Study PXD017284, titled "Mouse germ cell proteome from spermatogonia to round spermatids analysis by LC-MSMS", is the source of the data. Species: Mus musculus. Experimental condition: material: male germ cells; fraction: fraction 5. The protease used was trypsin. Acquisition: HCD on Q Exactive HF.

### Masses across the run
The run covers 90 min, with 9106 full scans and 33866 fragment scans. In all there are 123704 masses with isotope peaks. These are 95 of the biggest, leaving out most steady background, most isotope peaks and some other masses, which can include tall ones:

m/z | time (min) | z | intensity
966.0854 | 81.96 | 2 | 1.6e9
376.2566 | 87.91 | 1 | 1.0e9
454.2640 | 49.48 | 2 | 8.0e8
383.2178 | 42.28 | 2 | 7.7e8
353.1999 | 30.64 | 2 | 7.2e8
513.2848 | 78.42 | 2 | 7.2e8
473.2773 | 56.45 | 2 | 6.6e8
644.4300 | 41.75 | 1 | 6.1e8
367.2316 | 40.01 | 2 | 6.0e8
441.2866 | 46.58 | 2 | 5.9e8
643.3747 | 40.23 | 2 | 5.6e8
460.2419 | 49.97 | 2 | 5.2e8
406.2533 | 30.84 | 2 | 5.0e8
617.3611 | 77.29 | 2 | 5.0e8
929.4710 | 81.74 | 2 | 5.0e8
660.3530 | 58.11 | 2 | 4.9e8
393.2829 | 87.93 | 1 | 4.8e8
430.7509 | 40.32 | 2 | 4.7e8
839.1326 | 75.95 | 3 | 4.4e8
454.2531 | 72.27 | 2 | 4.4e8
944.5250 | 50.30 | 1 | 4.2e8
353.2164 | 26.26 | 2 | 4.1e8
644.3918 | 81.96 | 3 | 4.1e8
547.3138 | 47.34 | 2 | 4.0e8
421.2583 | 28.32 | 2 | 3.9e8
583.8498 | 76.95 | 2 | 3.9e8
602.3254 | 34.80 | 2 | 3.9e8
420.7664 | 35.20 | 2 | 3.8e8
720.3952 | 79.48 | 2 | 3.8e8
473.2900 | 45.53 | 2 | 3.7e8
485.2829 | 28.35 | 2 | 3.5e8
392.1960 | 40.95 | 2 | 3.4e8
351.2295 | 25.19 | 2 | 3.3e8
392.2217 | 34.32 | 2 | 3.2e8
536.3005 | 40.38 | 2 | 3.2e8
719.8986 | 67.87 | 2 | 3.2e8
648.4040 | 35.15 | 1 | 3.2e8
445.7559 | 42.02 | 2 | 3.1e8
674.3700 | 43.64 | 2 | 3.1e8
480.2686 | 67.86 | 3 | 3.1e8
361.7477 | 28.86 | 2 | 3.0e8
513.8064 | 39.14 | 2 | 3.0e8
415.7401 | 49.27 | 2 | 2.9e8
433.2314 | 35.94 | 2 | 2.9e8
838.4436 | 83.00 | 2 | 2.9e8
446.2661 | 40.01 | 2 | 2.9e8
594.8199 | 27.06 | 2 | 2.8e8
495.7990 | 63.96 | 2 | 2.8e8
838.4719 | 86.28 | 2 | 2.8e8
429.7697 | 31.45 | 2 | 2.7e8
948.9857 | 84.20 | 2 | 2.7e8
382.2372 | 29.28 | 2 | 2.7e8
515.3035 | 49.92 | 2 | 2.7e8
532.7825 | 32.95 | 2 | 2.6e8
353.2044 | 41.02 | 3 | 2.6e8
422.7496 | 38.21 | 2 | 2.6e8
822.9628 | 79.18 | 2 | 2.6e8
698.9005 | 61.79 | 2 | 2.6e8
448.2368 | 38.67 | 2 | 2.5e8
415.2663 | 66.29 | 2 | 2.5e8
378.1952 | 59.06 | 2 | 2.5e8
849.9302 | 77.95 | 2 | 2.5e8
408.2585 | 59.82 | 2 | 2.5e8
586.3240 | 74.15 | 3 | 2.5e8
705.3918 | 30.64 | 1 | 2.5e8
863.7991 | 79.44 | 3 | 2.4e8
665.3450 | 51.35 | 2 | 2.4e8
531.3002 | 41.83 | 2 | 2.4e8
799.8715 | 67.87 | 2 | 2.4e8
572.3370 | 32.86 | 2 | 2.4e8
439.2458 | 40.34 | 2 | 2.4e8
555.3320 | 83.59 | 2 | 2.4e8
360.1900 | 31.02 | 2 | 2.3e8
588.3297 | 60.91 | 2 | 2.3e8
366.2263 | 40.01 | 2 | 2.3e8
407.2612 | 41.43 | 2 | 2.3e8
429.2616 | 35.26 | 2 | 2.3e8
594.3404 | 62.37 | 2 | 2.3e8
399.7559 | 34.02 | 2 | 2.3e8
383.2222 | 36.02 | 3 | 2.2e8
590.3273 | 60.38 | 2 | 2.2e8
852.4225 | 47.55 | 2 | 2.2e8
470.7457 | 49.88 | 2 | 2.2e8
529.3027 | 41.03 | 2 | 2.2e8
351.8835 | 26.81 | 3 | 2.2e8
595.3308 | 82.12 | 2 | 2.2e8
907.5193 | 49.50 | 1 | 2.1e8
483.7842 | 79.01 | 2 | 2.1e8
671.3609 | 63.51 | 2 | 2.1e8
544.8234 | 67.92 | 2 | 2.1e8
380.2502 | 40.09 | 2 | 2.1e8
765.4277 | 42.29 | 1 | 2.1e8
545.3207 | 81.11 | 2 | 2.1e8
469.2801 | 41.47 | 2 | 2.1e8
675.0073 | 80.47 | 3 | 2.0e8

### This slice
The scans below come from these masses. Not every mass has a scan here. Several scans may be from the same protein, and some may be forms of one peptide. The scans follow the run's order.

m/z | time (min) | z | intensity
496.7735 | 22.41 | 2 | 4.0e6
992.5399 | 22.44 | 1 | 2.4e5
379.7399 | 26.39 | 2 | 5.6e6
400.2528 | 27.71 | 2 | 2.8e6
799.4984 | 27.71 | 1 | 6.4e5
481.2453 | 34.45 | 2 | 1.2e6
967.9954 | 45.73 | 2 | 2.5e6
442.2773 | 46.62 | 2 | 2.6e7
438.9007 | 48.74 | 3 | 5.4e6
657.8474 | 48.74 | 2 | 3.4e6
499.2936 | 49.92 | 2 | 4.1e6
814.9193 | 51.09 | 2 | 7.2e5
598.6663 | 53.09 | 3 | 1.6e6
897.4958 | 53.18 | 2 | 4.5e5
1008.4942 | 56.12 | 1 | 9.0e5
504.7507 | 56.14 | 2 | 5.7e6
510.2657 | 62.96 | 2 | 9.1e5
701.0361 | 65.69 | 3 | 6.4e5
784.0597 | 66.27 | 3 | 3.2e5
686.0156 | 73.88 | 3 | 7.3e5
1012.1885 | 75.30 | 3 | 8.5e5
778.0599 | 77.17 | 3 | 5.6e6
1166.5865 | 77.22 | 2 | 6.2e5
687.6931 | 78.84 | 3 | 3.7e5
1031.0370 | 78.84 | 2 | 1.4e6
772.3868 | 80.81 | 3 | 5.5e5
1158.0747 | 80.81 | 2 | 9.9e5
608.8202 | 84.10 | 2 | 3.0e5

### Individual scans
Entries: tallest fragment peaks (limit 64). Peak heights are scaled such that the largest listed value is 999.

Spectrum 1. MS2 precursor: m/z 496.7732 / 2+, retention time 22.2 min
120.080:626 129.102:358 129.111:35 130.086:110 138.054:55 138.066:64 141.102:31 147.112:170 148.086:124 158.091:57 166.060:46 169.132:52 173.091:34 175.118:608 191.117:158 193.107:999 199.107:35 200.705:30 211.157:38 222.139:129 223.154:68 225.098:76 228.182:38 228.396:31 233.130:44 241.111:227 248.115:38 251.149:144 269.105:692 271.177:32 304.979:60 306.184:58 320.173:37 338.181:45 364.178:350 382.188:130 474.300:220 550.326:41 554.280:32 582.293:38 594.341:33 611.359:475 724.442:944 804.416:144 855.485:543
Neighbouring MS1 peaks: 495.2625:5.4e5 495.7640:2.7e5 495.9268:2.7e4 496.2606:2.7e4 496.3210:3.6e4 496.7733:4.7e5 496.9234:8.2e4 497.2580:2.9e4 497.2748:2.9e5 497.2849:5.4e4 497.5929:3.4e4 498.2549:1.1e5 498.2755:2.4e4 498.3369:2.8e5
Interpreted peaks: 175.118 is y1 | 474.300 is y4 | 611.359 is y5 | 306.184 is y5++ | 724.442 is y6 | 855.485 is y7 | 269.105 is b2 | 382.188 is b3 | 158.091 is y1-NH3 | 364.178 is b3-H2O | 241.111 is a2 | 223.154 is internal LH-CO | 225.098 is internal HS | 251.149 is internal LH | 338.181 is internal LHS | 129.111 is R immonium
First choice: HMLHSLVR
Certainty: 0.99

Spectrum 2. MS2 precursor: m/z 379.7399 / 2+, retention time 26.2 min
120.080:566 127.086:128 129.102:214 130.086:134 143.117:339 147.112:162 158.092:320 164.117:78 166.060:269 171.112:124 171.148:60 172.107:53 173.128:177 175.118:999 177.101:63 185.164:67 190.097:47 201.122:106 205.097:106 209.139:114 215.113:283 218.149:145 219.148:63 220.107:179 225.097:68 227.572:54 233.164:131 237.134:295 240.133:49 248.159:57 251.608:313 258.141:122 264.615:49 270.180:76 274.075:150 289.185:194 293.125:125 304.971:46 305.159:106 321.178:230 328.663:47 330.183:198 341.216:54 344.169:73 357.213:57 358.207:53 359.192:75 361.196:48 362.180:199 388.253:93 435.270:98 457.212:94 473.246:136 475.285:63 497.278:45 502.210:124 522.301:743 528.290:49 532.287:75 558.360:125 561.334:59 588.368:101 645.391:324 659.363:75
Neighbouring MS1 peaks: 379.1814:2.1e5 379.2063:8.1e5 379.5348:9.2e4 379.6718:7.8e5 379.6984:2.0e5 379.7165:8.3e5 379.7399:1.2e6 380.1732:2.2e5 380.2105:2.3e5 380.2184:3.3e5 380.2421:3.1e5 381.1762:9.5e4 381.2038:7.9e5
Interpreted peaks: 147.112 is y1 | 475.285 is y4 | 588.368 is y5 | 645.391 is y6 | 171.112 is b2 | 129.102 is y1-H2O | 130.086 is y1-NH3 | 143.117 is a2
First choice: LGLEAKK
Certainty: 0.60
Other contenders: GILVQTK (0.05); none of these (0.35)

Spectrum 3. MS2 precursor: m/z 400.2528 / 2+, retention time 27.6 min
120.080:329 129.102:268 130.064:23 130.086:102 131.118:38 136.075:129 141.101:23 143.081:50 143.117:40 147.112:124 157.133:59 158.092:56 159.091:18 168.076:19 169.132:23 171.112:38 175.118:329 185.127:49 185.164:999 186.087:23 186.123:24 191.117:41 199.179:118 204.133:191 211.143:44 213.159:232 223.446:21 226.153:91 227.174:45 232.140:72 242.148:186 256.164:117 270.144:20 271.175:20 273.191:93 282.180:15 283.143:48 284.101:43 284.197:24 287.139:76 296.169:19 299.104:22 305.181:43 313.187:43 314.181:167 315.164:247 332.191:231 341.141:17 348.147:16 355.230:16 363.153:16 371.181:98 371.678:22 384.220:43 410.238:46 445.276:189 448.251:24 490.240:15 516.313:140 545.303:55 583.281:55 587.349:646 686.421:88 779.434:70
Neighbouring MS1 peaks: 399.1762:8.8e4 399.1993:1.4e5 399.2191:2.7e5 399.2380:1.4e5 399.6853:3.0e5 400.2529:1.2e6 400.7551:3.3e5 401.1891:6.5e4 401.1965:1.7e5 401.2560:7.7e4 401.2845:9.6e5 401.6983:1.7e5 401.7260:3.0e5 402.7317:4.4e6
Interpreted peaks: 147.112 is y1 | 204.133 is y2 | 332.191 is y3 | 445.276 is y4 | 516.313 is y5 | 587.349 is y6 | 686.421 is y7 | 213.159 is b2 | 284.197 is b3 | 355.230 is b4 | 129.102 is y1-H2O | 130.086 is y1-NH3 | 186.123 is y2-H2O | 314.181 is y3-H2O | 315.164 is y3-NH3 | 185.164 is a2 | 143.081 is internal AA | 143.117 is internal VA-CO | 157.133 is internal AL-CO | 158.092 is internal QG-CO | 171.112 is internal VA | 185.127 is internal AL | 186.087 is internal QG | 242.148 is internal LQ | 256.164 is internal AAL | 313.187 is internal ALQ | 384.220 is internal AALQ
First choice: LVAALQGK
Certainty: 0.99

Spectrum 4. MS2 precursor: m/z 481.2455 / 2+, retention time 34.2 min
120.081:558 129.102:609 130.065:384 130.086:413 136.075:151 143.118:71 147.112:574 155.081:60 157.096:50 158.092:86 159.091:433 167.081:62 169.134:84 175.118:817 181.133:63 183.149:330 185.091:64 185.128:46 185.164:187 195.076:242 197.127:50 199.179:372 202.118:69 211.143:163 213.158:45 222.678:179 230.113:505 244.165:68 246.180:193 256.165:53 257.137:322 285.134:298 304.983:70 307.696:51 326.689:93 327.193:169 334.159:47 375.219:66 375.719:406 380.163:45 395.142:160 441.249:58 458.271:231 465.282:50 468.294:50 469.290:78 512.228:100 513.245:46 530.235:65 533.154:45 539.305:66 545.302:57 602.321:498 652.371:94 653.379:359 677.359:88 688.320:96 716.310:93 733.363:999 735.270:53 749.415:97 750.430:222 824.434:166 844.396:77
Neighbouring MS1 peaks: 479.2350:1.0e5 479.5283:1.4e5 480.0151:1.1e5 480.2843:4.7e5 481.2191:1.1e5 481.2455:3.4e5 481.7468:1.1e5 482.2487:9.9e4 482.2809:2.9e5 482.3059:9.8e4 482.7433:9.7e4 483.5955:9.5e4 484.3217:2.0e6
Interpreted peaks: 147.112 is y1 | 246.180 is y2 | 677.359 is y6 | 824.434 is y7 | 285.134 is b2 | 530.235 is b5 | 716.310 is b6 | 129.102 is y1-H2O | 130.086 is y1-NH3 | 602.321 is y5-H2O | 512.228 is b5-H2O | 257.137 is a2 | 688.320 is a6 | 120.081 is F immonium | 159.091 is W immonium
First choice: HFGTSWVK
Certainty: 0.98

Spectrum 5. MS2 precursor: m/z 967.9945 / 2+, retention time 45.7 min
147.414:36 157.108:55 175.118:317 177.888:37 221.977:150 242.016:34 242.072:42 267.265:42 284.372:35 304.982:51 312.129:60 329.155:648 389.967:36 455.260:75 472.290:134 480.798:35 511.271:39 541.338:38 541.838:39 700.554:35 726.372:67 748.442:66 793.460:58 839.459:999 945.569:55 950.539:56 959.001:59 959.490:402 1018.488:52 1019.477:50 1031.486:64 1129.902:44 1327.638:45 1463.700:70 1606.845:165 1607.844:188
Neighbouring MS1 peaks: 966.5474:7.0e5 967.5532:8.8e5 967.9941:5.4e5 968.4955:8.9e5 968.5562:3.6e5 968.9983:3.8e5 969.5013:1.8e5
Interpreted peaks: 175.118 is y1 | 472.290 is y4 | 1606.845 is y14 | 329.155 is b3 | 1463.700 is b13 | 157.108 is y1-H2O | 455.260 is y4-NH3 | 312.129 is b3-NH3 | 959.001 is precursor-H2O++ | 959.490 is precursor-NH3++ | 1607.844 is y14 13C
First choice: RGDQVALANWQSHPSLR
Certainty: 0.60
Other contenders: none of these (0.40)

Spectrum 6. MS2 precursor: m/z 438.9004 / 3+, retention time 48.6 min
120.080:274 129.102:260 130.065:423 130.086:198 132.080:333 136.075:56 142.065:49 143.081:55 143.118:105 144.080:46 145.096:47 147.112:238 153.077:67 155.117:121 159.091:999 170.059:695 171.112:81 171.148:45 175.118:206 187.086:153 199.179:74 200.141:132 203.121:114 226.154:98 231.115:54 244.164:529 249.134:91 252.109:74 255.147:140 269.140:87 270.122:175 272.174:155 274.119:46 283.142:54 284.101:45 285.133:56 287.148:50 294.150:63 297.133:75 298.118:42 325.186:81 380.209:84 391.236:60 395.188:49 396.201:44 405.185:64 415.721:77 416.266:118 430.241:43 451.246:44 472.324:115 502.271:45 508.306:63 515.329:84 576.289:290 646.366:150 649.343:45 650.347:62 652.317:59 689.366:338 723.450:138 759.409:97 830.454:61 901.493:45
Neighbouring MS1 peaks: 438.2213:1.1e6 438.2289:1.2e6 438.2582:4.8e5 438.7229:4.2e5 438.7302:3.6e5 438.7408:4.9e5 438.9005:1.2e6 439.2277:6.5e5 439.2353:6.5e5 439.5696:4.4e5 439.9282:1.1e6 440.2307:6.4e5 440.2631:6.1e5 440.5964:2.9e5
Interpreted peaks: 147.112 is y1 | 508.306 is y4 | 759.409 is y7 | 380.209 is y7++ | 830.454 is y8 | 415.721 is y8++ | 901.493 is y9 | 451.246 is y9++ | 129.102 is y1-H2O | 130.086 is y1-NH3 | 297.133 is b2-H2O | 298.118 is b2-NH3 | 396.201 is b3-H2O | 652.317 is b7-H2O | 395.188 is b8-H2O++ | 576.289 is b11-NH3++ | 287.148 is a2 | 252.109 is internal GGH | 120.080 is F immonium | 159.091 is W immonium
First choice: QWVAAGGHITFK
Certainty: 0.90

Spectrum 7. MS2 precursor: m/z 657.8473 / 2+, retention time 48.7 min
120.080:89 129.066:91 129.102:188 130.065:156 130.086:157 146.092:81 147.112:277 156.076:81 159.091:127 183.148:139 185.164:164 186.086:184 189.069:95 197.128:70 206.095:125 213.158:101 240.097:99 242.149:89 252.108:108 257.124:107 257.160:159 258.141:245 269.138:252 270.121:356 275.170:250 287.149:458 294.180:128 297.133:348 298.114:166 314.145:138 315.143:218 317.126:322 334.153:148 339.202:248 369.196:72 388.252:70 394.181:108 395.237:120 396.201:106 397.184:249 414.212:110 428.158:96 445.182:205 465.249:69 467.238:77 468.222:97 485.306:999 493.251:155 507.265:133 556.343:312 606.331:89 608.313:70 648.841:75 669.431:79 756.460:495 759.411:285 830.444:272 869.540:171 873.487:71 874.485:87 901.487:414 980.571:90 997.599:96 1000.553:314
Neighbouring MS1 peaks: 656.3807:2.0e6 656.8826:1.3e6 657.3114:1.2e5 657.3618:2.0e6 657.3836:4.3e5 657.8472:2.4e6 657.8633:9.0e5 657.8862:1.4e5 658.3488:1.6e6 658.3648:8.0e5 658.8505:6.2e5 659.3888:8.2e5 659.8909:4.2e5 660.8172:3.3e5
Same neutral mass as scan 6, at another charge and at about the same time. Shared peaks include that scan's y1, y7, y8 and y9.
Interpreted peaks: 147.112 is y1 | 294.180 is y2 | 759.411 is y7 | 830.444 is y8 | 901.487 is y9 | 1000.553 is y10 | 315.143 is b2 | 414.212 is b3 | 129.102 is y1-H2O | 130.086 is y1-NH3 | 297.133 is b2-H2O | 298.114 is b2-NH3 | 396.201 is b3-H2O | 397.184 is b3-NH3 | 467.238 is b4-H2O | 468.222 is b4-NH3 | 287.149 is a2 | 648.841 is precursor-H2O++ | 186.086 is internal AGG | 242.149 is internal VAA | 252.108 is internal GGH | 257.124 is internal AAGG | 120.080 is F immonium | 159.091 is W immonium
First choice: QWVAAGGHITFK
Certainty: 0.99
Probable second peptide in the scan: MGQQISLAPIQK (2+), giving 189.069 is b2 | 275.170 is y2 | 317.126 is b3 | 388.252 is y3 | 445.182 is b4 | 485.306 is y4 | 556.343 is y5 | 669.431 is y6 | 756.460 is y7 | 869.540 is y8 | 997.599 is y9

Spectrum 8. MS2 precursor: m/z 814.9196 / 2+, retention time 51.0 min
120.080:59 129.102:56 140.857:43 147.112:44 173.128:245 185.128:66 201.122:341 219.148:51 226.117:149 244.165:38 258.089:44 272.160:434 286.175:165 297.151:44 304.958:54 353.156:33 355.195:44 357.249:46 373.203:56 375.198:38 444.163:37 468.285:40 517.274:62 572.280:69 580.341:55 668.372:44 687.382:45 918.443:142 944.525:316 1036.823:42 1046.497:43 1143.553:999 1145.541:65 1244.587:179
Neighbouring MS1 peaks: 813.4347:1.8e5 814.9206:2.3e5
Interpreted peaks: 687.382 is y7 | 918.443 is y9 | 1046.497 is y10 | 1143.553 is y11 | 572.280 is y11++ | 1244.587 is y12 | 201.122 is b2 | 272.160 is b3 | 468.285 is b5-H2O | 173.128 is a2 | 244.165 is a3 | 185.128 is internal IA | 226.117 is internal PQ | 286.175 is internal ALT
First choice: SIALTPQAC(cam)GALSSPR
Certainty: 0.90

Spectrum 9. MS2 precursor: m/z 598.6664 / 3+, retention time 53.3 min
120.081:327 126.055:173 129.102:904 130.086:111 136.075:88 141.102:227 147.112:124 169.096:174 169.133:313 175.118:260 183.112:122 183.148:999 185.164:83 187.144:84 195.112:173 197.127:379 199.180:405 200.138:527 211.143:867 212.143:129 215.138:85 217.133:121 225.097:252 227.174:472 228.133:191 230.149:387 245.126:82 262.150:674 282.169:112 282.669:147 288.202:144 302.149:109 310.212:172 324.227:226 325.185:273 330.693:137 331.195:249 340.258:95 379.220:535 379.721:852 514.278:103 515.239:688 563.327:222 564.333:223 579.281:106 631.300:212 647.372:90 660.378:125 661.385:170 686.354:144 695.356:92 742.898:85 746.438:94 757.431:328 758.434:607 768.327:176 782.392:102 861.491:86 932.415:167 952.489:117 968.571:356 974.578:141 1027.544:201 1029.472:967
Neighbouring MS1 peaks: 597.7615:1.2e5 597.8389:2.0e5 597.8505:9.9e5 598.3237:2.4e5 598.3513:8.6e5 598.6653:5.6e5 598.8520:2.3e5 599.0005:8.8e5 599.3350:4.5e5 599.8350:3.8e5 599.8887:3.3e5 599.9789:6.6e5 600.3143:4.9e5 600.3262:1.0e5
Interpreted peaks: 175.118 is y1 | 262.150 is y2 | 932.415 is y8 | 1029.472 is y9 | 515.239 is y9++ | 579.281 is y10++ | 686.354 is y12++ | 742.898 is y13++ | 197.127 is b2 | 310.212 is b3 | 245.126 is y2-NH3 | 169.133 is a2 | 324.227 is internal PLI | 340.258 is internal LIL
First choice: VPLILTKPPQQAMDSR
Certainty: 0.99

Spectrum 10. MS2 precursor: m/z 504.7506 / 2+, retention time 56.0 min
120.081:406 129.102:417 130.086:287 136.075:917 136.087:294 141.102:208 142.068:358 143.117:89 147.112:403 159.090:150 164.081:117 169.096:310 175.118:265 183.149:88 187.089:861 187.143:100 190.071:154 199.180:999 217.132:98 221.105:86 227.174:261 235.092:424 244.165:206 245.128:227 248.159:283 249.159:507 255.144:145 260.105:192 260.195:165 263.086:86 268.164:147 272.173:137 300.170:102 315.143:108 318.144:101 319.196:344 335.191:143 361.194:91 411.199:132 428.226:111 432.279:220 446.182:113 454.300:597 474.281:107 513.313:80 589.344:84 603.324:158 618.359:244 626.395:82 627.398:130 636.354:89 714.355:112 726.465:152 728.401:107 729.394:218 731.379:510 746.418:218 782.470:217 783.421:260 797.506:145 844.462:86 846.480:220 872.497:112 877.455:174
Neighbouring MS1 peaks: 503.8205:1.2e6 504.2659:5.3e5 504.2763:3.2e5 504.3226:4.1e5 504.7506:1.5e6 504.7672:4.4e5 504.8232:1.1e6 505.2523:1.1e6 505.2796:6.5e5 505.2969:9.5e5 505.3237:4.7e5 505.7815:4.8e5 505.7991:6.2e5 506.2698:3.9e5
Interpreted peaks: 147.112 is y1 | 248.159 is y2 | 319.196 is y3 | 432.279 is y4 | 618.359 is y5 | 746.418 is y6 | 877.455 is y7 | 263.086 is b2 | 129.102 is y1-H2O | 130.086 is y1-NH3 | 728.401 is y6-H2O | 729.394 is y6-NH3 | 235.092 is a2 | 428.226 is internal QWL | 446.182 is internal MQW | 159.090 is W immonium
First choice: MMQWLATK
Certainty: 0.99

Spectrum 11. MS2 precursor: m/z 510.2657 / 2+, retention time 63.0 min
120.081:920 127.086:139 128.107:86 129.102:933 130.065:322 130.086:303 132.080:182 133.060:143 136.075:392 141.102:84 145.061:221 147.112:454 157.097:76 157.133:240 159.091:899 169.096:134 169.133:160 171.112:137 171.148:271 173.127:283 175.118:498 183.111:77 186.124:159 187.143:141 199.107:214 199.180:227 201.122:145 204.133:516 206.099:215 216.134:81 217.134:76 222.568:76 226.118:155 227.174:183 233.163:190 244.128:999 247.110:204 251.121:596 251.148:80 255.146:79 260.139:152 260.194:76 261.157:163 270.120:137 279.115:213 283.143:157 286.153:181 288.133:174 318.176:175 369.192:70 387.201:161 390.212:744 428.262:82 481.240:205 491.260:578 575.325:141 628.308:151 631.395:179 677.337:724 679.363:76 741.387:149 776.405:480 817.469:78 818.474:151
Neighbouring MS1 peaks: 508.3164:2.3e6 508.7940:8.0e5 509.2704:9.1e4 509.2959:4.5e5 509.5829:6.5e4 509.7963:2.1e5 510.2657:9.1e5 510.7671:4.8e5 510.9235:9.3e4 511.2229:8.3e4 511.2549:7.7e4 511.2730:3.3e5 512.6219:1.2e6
Interpreted peaks: 147.112 is y1 | 204.133 is y2 | 390.212 is y3 | 491.260 is y4 | 677.337 is y5 | 776.405 is y6 | 145.061 is b2 | 244.128 is b3 | 129.102 is y1-H2O | 130.086 is y1-NH3 | 186.124 is y2-H2O | 226.118 is b3-H2O | 216.134 is a3 | 369.192 is internal VWT-H2O | 387.201 is internal VWT | 159.091 is W immonium
First choice: SGVVWTWGK
Certainty: 0.99
Probable second peptide in the scan: MFIFYGNK (2+), giving 261.157 is y2 | 279.115 is b2 | 318.176 is y3 | 481.240 is y4 | 628.308 is y5 | 741.387 is y6

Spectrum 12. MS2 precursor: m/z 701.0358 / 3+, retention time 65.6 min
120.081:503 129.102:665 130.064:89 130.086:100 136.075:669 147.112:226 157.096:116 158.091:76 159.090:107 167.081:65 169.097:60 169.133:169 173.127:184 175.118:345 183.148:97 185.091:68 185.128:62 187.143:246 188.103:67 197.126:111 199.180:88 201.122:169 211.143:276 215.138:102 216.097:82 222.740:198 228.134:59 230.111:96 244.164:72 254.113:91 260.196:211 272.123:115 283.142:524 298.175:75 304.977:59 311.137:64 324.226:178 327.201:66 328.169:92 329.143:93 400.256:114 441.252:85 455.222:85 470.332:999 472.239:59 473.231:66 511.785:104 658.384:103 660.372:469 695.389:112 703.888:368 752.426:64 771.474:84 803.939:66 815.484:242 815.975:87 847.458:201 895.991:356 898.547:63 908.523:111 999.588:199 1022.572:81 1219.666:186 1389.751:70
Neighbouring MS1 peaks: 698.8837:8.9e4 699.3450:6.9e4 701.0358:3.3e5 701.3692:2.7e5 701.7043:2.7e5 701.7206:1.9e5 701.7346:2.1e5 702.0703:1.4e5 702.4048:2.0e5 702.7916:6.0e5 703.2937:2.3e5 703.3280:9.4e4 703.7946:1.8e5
Interpreted peaks: 175.118 is y1 | 1022.572 is y9 | 511.785 is y9++ | 660.372 is y12++ | 703.888 is y13++ | 803.939 is y15++ | 847.458 is y16++ | 895.991 is y17++ | 311.137 is b2 | 158.091 is y1-NH3 | 1389.751 is y13-NH3 | 695.389 is y13-NH3++ | 283.142 is a2 | 254.113 is internal PSS-H2O | 272.123 is internal PSS | 298.175 is internal LSP | 472.239 is internal PSSLS | 120.081 is F immonium | 136.075 is Y immonium
First choice: YFPSSLSPVTPSEALPRPR
Certainty: 0.90
Probable second peptide in the scan: NTKEPPLSLTIHLTSPVVR (3+), giving 216.097 is b2 | 473.231 is b4 | 658.384 is y6 | 771.474 is y7 | 908.523 is y8

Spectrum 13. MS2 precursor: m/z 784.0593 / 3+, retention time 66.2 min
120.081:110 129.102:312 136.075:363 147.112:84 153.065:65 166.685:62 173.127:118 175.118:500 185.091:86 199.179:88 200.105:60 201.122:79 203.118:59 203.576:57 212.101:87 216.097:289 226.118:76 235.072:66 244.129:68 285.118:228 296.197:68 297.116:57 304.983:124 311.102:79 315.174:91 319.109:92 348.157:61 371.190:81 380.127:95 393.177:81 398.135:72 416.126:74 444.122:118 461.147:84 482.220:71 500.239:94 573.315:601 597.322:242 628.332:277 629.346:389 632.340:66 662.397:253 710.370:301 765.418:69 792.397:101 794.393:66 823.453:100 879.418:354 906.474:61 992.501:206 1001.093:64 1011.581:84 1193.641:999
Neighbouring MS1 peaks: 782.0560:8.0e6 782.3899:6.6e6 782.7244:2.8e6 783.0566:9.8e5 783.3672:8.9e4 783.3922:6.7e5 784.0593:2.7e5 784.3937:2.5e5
Interpreted peaks: 175.118 is y1 | 203.118 is y3++ | 573.315 is y5 | 710.370 is y6 | 823.453 is y7 | 1193.641 is y11 | 597.322 is y11++ | 216.097 is b2 | 285.118 is b3-H2O | 500.239 is b5-NH3 | 879.418 is b16-H2O++ | 173.127 is internal SL-CO | 185.091 is internal PS | 201.122 is internal SL | 235.072 is internal M(ox)S | 311.102 is internal YM(ox) | 348.157 is internal M(ox)SI | 371.190 is internal PSSV | 380.127 is internal YM(ox)S-H2O | 393.177 is internal TQY | 398.135 is internal YM(ox)S | 136.075 is Y immonium
First choice: QSSLTQYM(ox)SIPSSVIHPAMVR with an M+2 precursor
Certainty: 0.90

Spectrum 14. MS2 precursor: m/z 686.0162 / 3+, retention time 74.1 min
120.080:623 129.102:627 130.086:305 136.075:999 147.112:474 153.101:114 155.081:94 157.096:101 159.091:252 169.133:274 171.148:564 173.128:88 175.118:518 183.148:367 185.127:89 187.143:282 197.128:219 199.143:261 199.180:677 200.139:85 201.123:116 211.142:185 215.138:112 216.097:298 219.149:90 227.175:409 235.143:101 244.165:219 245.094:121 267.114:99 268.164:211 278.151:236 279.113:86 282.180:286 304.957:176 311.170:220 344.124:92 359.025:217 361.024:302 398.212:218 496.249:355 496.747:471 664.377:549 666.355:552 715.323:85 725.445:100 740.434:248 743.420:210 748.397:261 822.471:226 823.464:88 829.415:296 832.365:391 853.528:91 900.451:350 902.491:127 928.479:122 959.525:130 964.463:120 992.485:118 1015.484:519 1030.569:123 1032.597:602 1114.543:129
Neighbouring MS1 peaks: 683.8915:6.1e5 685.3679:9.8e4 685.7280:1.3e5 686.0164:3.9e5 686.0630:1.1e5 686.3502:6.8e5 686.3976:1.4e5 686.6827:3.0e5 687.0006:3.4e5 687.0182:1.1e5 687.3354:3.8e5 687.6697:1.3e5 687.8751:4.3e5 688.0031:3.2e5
Interpreted peaks: no ion series assigned
First choice: unassigned
Part of the spectrum fits: FTHGFQNIVDAYGIGTYR (3+), giving 175.118 is y1 | 496.249 is y4 | 666.355 is y6 | 829.415 is y7 | 900.451 is y8 | 1015.484 is y9

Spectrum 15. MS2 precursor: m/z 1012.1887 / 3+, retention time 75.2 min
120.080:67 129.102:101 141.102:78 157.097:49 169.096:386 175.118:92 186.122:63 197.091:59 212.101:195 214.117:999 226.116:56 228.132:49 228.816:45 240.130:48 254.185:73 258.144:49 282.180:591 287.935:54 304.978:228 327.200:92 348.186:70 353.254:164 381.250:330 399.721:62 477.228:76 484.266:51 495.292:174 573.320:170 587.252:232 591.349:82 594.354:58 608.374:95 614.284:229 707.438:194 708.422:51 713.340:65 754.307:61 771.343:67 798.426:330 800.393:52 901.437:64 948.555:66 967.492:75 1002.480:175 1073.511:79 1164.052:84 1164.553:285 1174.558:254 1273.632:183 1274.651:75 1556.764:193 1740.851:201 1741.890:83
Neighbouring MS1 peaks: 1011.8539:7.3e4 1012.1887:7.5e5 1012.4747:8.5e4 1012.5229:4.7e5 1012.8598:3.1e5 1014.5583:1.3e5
Interpreted peaks: 348.186 is y3 | 477.228 is y4 | 614.284 is y5 | 713.340 is y6 | 800.393 is y7 | 901.437 is y8 | 1002.480 is y9 | 1073.511 is y10 | 1174.558 is y11 | 1273.632 is y12 | 1556.764 is y15 | 1740.851 is y17 | 1164.052 is y22++ | 214.117 is b2 | 327.200 is b3 | 495.292 is b5 | 608.374 is b6 | 707.438 is b7 | 129.102 is y1-H2O | 197.091 is b2-NH3 | 591.349 is b6-NH3 | 186.122 is a2 | 141.102 is internal PA-CO | 169.096 is internal PA | 212.101 is internal PN | 228.132 is internal NL | 282.180 is internal LPA | 381.250 is internal PAIV | 587.252 is internal PNFNN | 120.080 is F immonium | 1164.553 is y22++ 13C
First choice: VNLPAIVPNFNNPSPSVVTATTSVHESNK with an M+1 precursor
Certainty: 0.95

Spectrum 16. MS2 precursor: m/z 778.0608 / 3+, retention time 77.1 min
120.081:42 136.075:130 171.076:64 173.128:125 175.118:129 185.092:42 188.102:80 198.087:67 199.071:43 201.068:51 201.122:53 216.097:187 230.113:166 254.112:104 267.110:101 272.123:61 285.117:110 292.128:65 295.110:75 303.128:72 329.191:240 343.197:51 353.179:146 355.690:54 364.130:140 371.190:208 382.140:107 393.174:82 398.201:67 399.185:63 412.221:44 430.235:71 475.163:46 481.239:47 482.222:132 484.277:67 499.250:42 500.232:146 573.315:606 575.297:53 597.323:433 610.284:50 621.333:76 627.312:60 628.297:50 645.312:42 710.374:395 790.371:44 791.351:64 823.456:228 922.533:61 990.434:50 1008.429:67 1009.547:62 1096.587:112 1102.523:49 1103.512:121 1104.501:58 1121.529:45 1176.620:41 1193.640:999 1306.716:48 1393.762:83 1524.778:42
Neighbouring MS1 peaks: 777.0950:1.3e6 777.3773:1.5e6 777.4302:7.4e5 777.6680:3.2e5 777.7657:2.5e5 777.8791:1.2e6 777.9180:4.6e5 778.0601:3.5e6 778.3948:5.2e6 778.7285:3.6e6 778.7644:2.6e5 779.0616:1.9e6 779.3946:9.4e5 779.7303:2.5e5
Interpreted peaks: 175.118 is y1 | 573.315 is y5 | 710.374 is y6 | 355.690 is y6++ | 823.456 is y7 | 922.533 is y8 | 1009.547 is y9 | 1096.587 is y10 | 1193.640 is y11 | 597.323 is y11++ | 1306.716 is y12 | 1393.762 is y13 | 216.097 is b2 | 303.128 is b3 | 645.312 is b6 | 1176.620 is y11-NH3 | 198.087 is b2-H2O | 199.071 is b2-NH3 | 285.117 is b3-H2O | 398.201 is b4-H2O | 399.185 is b4-NH3 | 499.250 is b5-H2O | 500.232 is b5-NH3 | 627.312 is b6-H2O | 790.371 is b7-H2O | 791.351 is b7-NH3 | 1121.529 is b10-H2O | 188.102 is a2 | 173.128 is internal SL-CO | 185.092 is internal PS | 201.122 is internal SL | 230.113 is internal TQ | 254.112 is internal PSS-H2O | 272.123 is internal PSS | 292.128 is internal QY | 295.110 is internal YM | 343.197 is internal LTQ | 364.130 is internal YMS-H2O | 371.190 is internal PSSV | 382.140 is internal YMS | 393.174 is internal TQY | 484.277 is internal PSSVI | 621.333 is internal PSSVIH | 136.075 is Y immonium
First choice: QSSLTQYMSIPSSVIHPAMVR
Certainty: 0.99

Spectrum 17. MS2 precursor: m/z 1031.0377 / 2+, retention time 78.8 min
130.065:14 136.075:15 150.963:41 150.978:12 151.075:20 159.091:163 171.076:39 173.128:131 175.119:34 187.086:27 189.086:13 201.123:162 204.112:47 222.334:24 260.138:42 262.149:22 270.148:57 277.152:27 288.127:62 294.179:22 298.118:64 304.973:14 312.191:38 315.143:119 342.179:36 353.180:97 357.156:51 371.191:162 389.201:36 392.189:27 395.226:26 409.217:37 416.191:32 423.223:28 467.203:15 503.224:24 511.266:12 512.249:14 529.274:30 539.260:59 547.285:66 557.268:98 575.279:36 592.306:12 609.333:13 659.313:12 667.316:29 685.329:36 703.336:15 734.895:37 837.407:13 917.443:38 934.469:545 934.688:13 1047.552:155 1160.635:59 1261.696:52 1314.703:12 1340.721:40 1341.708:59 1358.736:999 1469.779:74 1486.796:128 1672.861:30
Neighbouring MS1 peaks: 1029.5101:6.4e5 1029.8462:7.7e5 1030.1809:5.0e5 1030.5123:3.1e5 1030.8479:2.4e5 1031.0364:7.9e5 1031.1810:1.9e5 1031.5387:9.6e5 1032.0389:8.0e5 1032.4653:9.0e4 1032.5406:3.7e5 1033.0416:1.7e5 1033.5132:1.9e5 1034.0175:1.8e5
Interpreted peaks: 175.119 is y1 | 262.149 is y2 | 409.217 is y3 | 609.333 is y5 | 934.469 is y8 | 1047.552 is y9 | 1160.635 is y10 | 1358.736 is y12 | 1486.796 is y13 | 1672.861 is y14 | 201.123 is b2 | 389.201 is b4 | 575.279 is b5 | 703.336 is b6 | 392.189 is y3-NH3 | 592.306 is y5-NH3 | 917.443 is y8-NH3 | 1340.721 is y12-H2O | 1341.708 is y12-NH3 | 1469.779 is y13-NH3 | 734.895 is y13-H2O++ | 371.191 is b4-H2O | 557.268 is b5-H2O | 685.329 is b6-H2O | 173.128 is a2 | 547.285 is a5 | 171.076 is internal ST-H2O | 189.086 is internal ST | 294.179 is internal PTL-H2O | 312.191 is internal PTL | 315.143 is internal WQ | 416.191 is internal TWQ | 503.224 is internal STWQ | 159.091 is W immonium
First choice: SLSTWQPTLLPNNTVFSR
Certainty: 0.99

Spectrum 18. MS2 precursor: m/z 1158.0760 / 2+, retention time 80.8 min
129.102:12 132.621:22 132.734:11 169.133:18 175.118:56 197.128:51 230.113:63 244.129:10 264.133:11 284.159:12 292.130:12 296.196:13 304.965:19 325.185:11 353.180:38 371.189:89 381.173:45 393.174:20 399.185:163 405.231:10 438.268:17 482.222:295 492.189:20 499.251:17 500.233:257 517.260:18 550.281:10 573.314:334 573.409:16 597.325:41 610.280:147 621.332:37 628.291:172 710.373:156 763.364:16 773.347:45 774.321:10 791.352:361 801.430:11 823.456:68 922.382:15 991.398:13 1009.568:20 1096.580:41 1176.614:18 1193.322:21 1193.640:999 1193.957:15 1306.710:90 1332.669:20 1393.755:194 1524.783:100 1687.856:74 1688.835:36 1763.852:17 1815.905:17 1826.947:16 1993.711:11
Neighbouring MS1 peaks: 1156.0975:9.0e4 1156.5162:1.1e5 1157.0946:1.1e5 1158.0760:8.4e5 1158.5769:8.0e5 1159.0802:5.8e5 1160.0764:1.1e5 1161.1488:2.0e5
Compared with scan 16, the neutral mass is about 17.02 Da lighter. Recurring here: scan 16's y5, y6, y7, y10, y11, y11++, y12 and y13. Moved by the same mass: that scan's b6 to 628.291.
Interpreted peaks: 175.118 is y1 | 405.231 is y3 | 573.314 is y5 | 710.373 is y6 | 823.456 is y7 | 1096.580 is y10 | 1193.640 is y11 | 597.325 is y11++ | 1306.710 is y12 | 1393.755 is y13 | 1524.783 is y14 | 1687.856 is y15 | 1815.905 is y16 | 399.185 is b4 | 500.233 is b5 | 628.291 is b6 | 791.352 is b7 | 1176.614 is y11-NH3 | 381.173 is b4-H2O | 482.222 is b5-H2O | 610.280 is b6-H2O | 773.347 is b7-H2O | 774.321 is b7-NH3 | 371.189 is a4 | 230.113 is internal TQ | 264.133 is internal QY-CO | 292.130 is internal QY | 393.174 is internal TQY | 621.332 is internal PSSVIH
First choice: (pyro)-QSSLTQYMSIPSSVIHPAMVR
Certainty: 0.99

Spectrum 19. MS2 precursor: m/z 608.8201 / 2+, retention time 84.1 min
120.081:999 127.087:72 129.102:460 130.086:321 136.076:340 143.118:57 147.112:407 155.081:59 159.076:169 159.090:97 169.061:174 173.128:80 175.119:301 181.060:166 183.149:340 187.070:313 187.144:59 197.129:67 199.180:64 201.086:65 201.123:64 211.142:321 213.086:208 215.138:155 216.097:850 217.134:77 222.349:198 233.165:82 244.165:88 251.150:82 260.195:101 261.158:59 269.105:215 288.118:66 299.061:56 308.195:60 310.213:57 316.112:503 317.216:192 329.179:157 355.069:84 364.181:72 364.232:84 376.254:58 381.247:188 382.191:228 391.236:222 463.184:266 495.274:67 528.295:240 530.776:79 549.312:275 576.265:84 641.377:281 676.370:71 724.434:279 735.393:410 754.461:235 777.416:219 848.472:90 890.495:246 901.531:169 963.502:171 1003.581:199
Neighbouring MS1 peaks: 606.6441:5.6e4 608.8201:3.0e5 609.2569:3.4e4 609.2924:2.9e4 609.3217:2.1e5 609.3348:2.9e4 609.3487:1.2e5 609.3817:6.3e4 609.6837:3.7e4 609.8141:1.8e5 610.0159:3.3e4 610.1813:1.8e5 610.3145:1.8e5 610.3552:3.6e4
Interpreted peaks: no ion series assigned
First choice: no confident match

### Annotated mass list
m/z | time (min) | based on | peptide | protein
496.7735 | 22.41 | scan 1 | HMLHSLVR | Eif2b4
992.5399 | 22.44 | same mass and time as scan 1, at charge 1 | HMLHSLVR | Eif2b4
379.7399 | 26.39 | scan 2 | LGLEAKK (uncertain) | -
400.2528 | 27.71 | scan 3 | LVAALQGK | Herc2
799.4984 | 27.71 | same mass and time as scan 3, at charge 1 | LVAALQGK | Herc2
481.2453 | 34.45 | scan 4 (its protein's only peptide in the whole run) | HFGTSWVK | Arhgap26 (rests on one peptide)
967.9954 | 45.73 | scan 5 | RGDQVALANWQSHPSLR (uncertain) | Eif2b4, if the peptide is right
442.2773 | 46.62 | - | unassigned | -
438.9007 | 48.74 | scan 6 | QWVAAGGHITFK | Rbm12
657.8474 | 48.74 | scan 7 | QWVAAGGHITFK | Rbm12
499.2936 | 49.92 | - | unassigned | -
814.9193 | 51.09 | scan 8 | SIALTPQAC(cam)GALSSPR | Herc2
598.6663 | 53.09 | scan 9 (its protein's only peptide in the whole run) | VPLILTKPPQQAMDSR | Sap25 (rests on one peptide)
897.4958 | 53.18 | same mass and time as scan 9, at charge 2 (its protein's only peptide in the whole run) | VPLILTKPPQQAMDSR | Sap25 (rests on one peptide)
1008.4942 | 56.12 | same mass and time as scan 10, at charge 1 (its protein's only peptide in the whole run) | MMQWLATK | Hmces (rests on one peptide)
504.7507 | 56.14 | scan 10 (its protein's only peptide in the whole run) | MMQWLATK | Hmces (rests on one peptide)
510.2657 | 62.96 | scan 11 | SGVVWTWGK | Herc2
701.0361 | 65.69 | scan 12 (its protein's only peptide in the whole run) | YFPSSLSPVTPSEALPRPR | Cxxc1 (rests on one peptide)
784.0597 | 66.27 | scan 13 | QSSLTQYM(ox)SIPSSVIHPAMVR with an M+2 precursor | Eif2b4
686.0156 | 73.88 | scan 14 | unassigned | -
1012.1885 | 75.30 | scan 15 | VNLPAIVPNFNNPSPSVVTATTSVHESNK with an M+1 precursor | Rbm12
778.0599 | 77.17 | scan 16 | QSSLTQYMSIPSSVIHPAMVR | Eif2b4
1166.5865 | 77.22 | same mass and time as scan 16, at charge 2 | QSSLTQYMSIPSSVIHPAMVR | Eif2b4
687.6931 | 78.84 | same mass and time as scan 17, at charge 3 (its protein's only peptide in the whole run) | SLSTWQPTLLPNNTVFSR | Zmym3 (rests on one peptide)
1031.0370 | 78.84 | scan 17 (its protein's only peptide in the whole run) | SLSTWQPTLLPNNTVFSR | Zmym3 (rests on one peptide)
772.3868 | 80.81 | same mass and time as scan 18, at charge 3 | (pyro)-QSSLTQYMSIPSSVIHPAMVR | Eif2b4
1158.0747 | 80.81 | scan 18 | (pyro)-QSSLTQYMSIPSSVIHPAMVR | Eif2b4
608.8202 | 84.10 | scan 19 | unassigned | -

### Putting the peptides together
- Scans 1, 13, 16 and 18: 2 peptides of Translation initiation factor eIF2B subunit delta (Eif2b4, Q61749). These scans cover residues 190-210 and 372-379 of its 524 residues. Scan 5 may belong here too.
- Scans 3, 8 and 11: 3 peptides of E3 ubiquitin-protein ligase HERC2 (Herc2, Q4U2R1). These scans cover residues 2033-2048, 3224-3232 and 4296-4303 of its 4836 residues.
- Scans 6, 7 and 15: 2 peptides of RNA-binding protein 12 (Rbm12, Q8R4X3). These scans cover residues 117-145 and 381-392 of its 992 residues.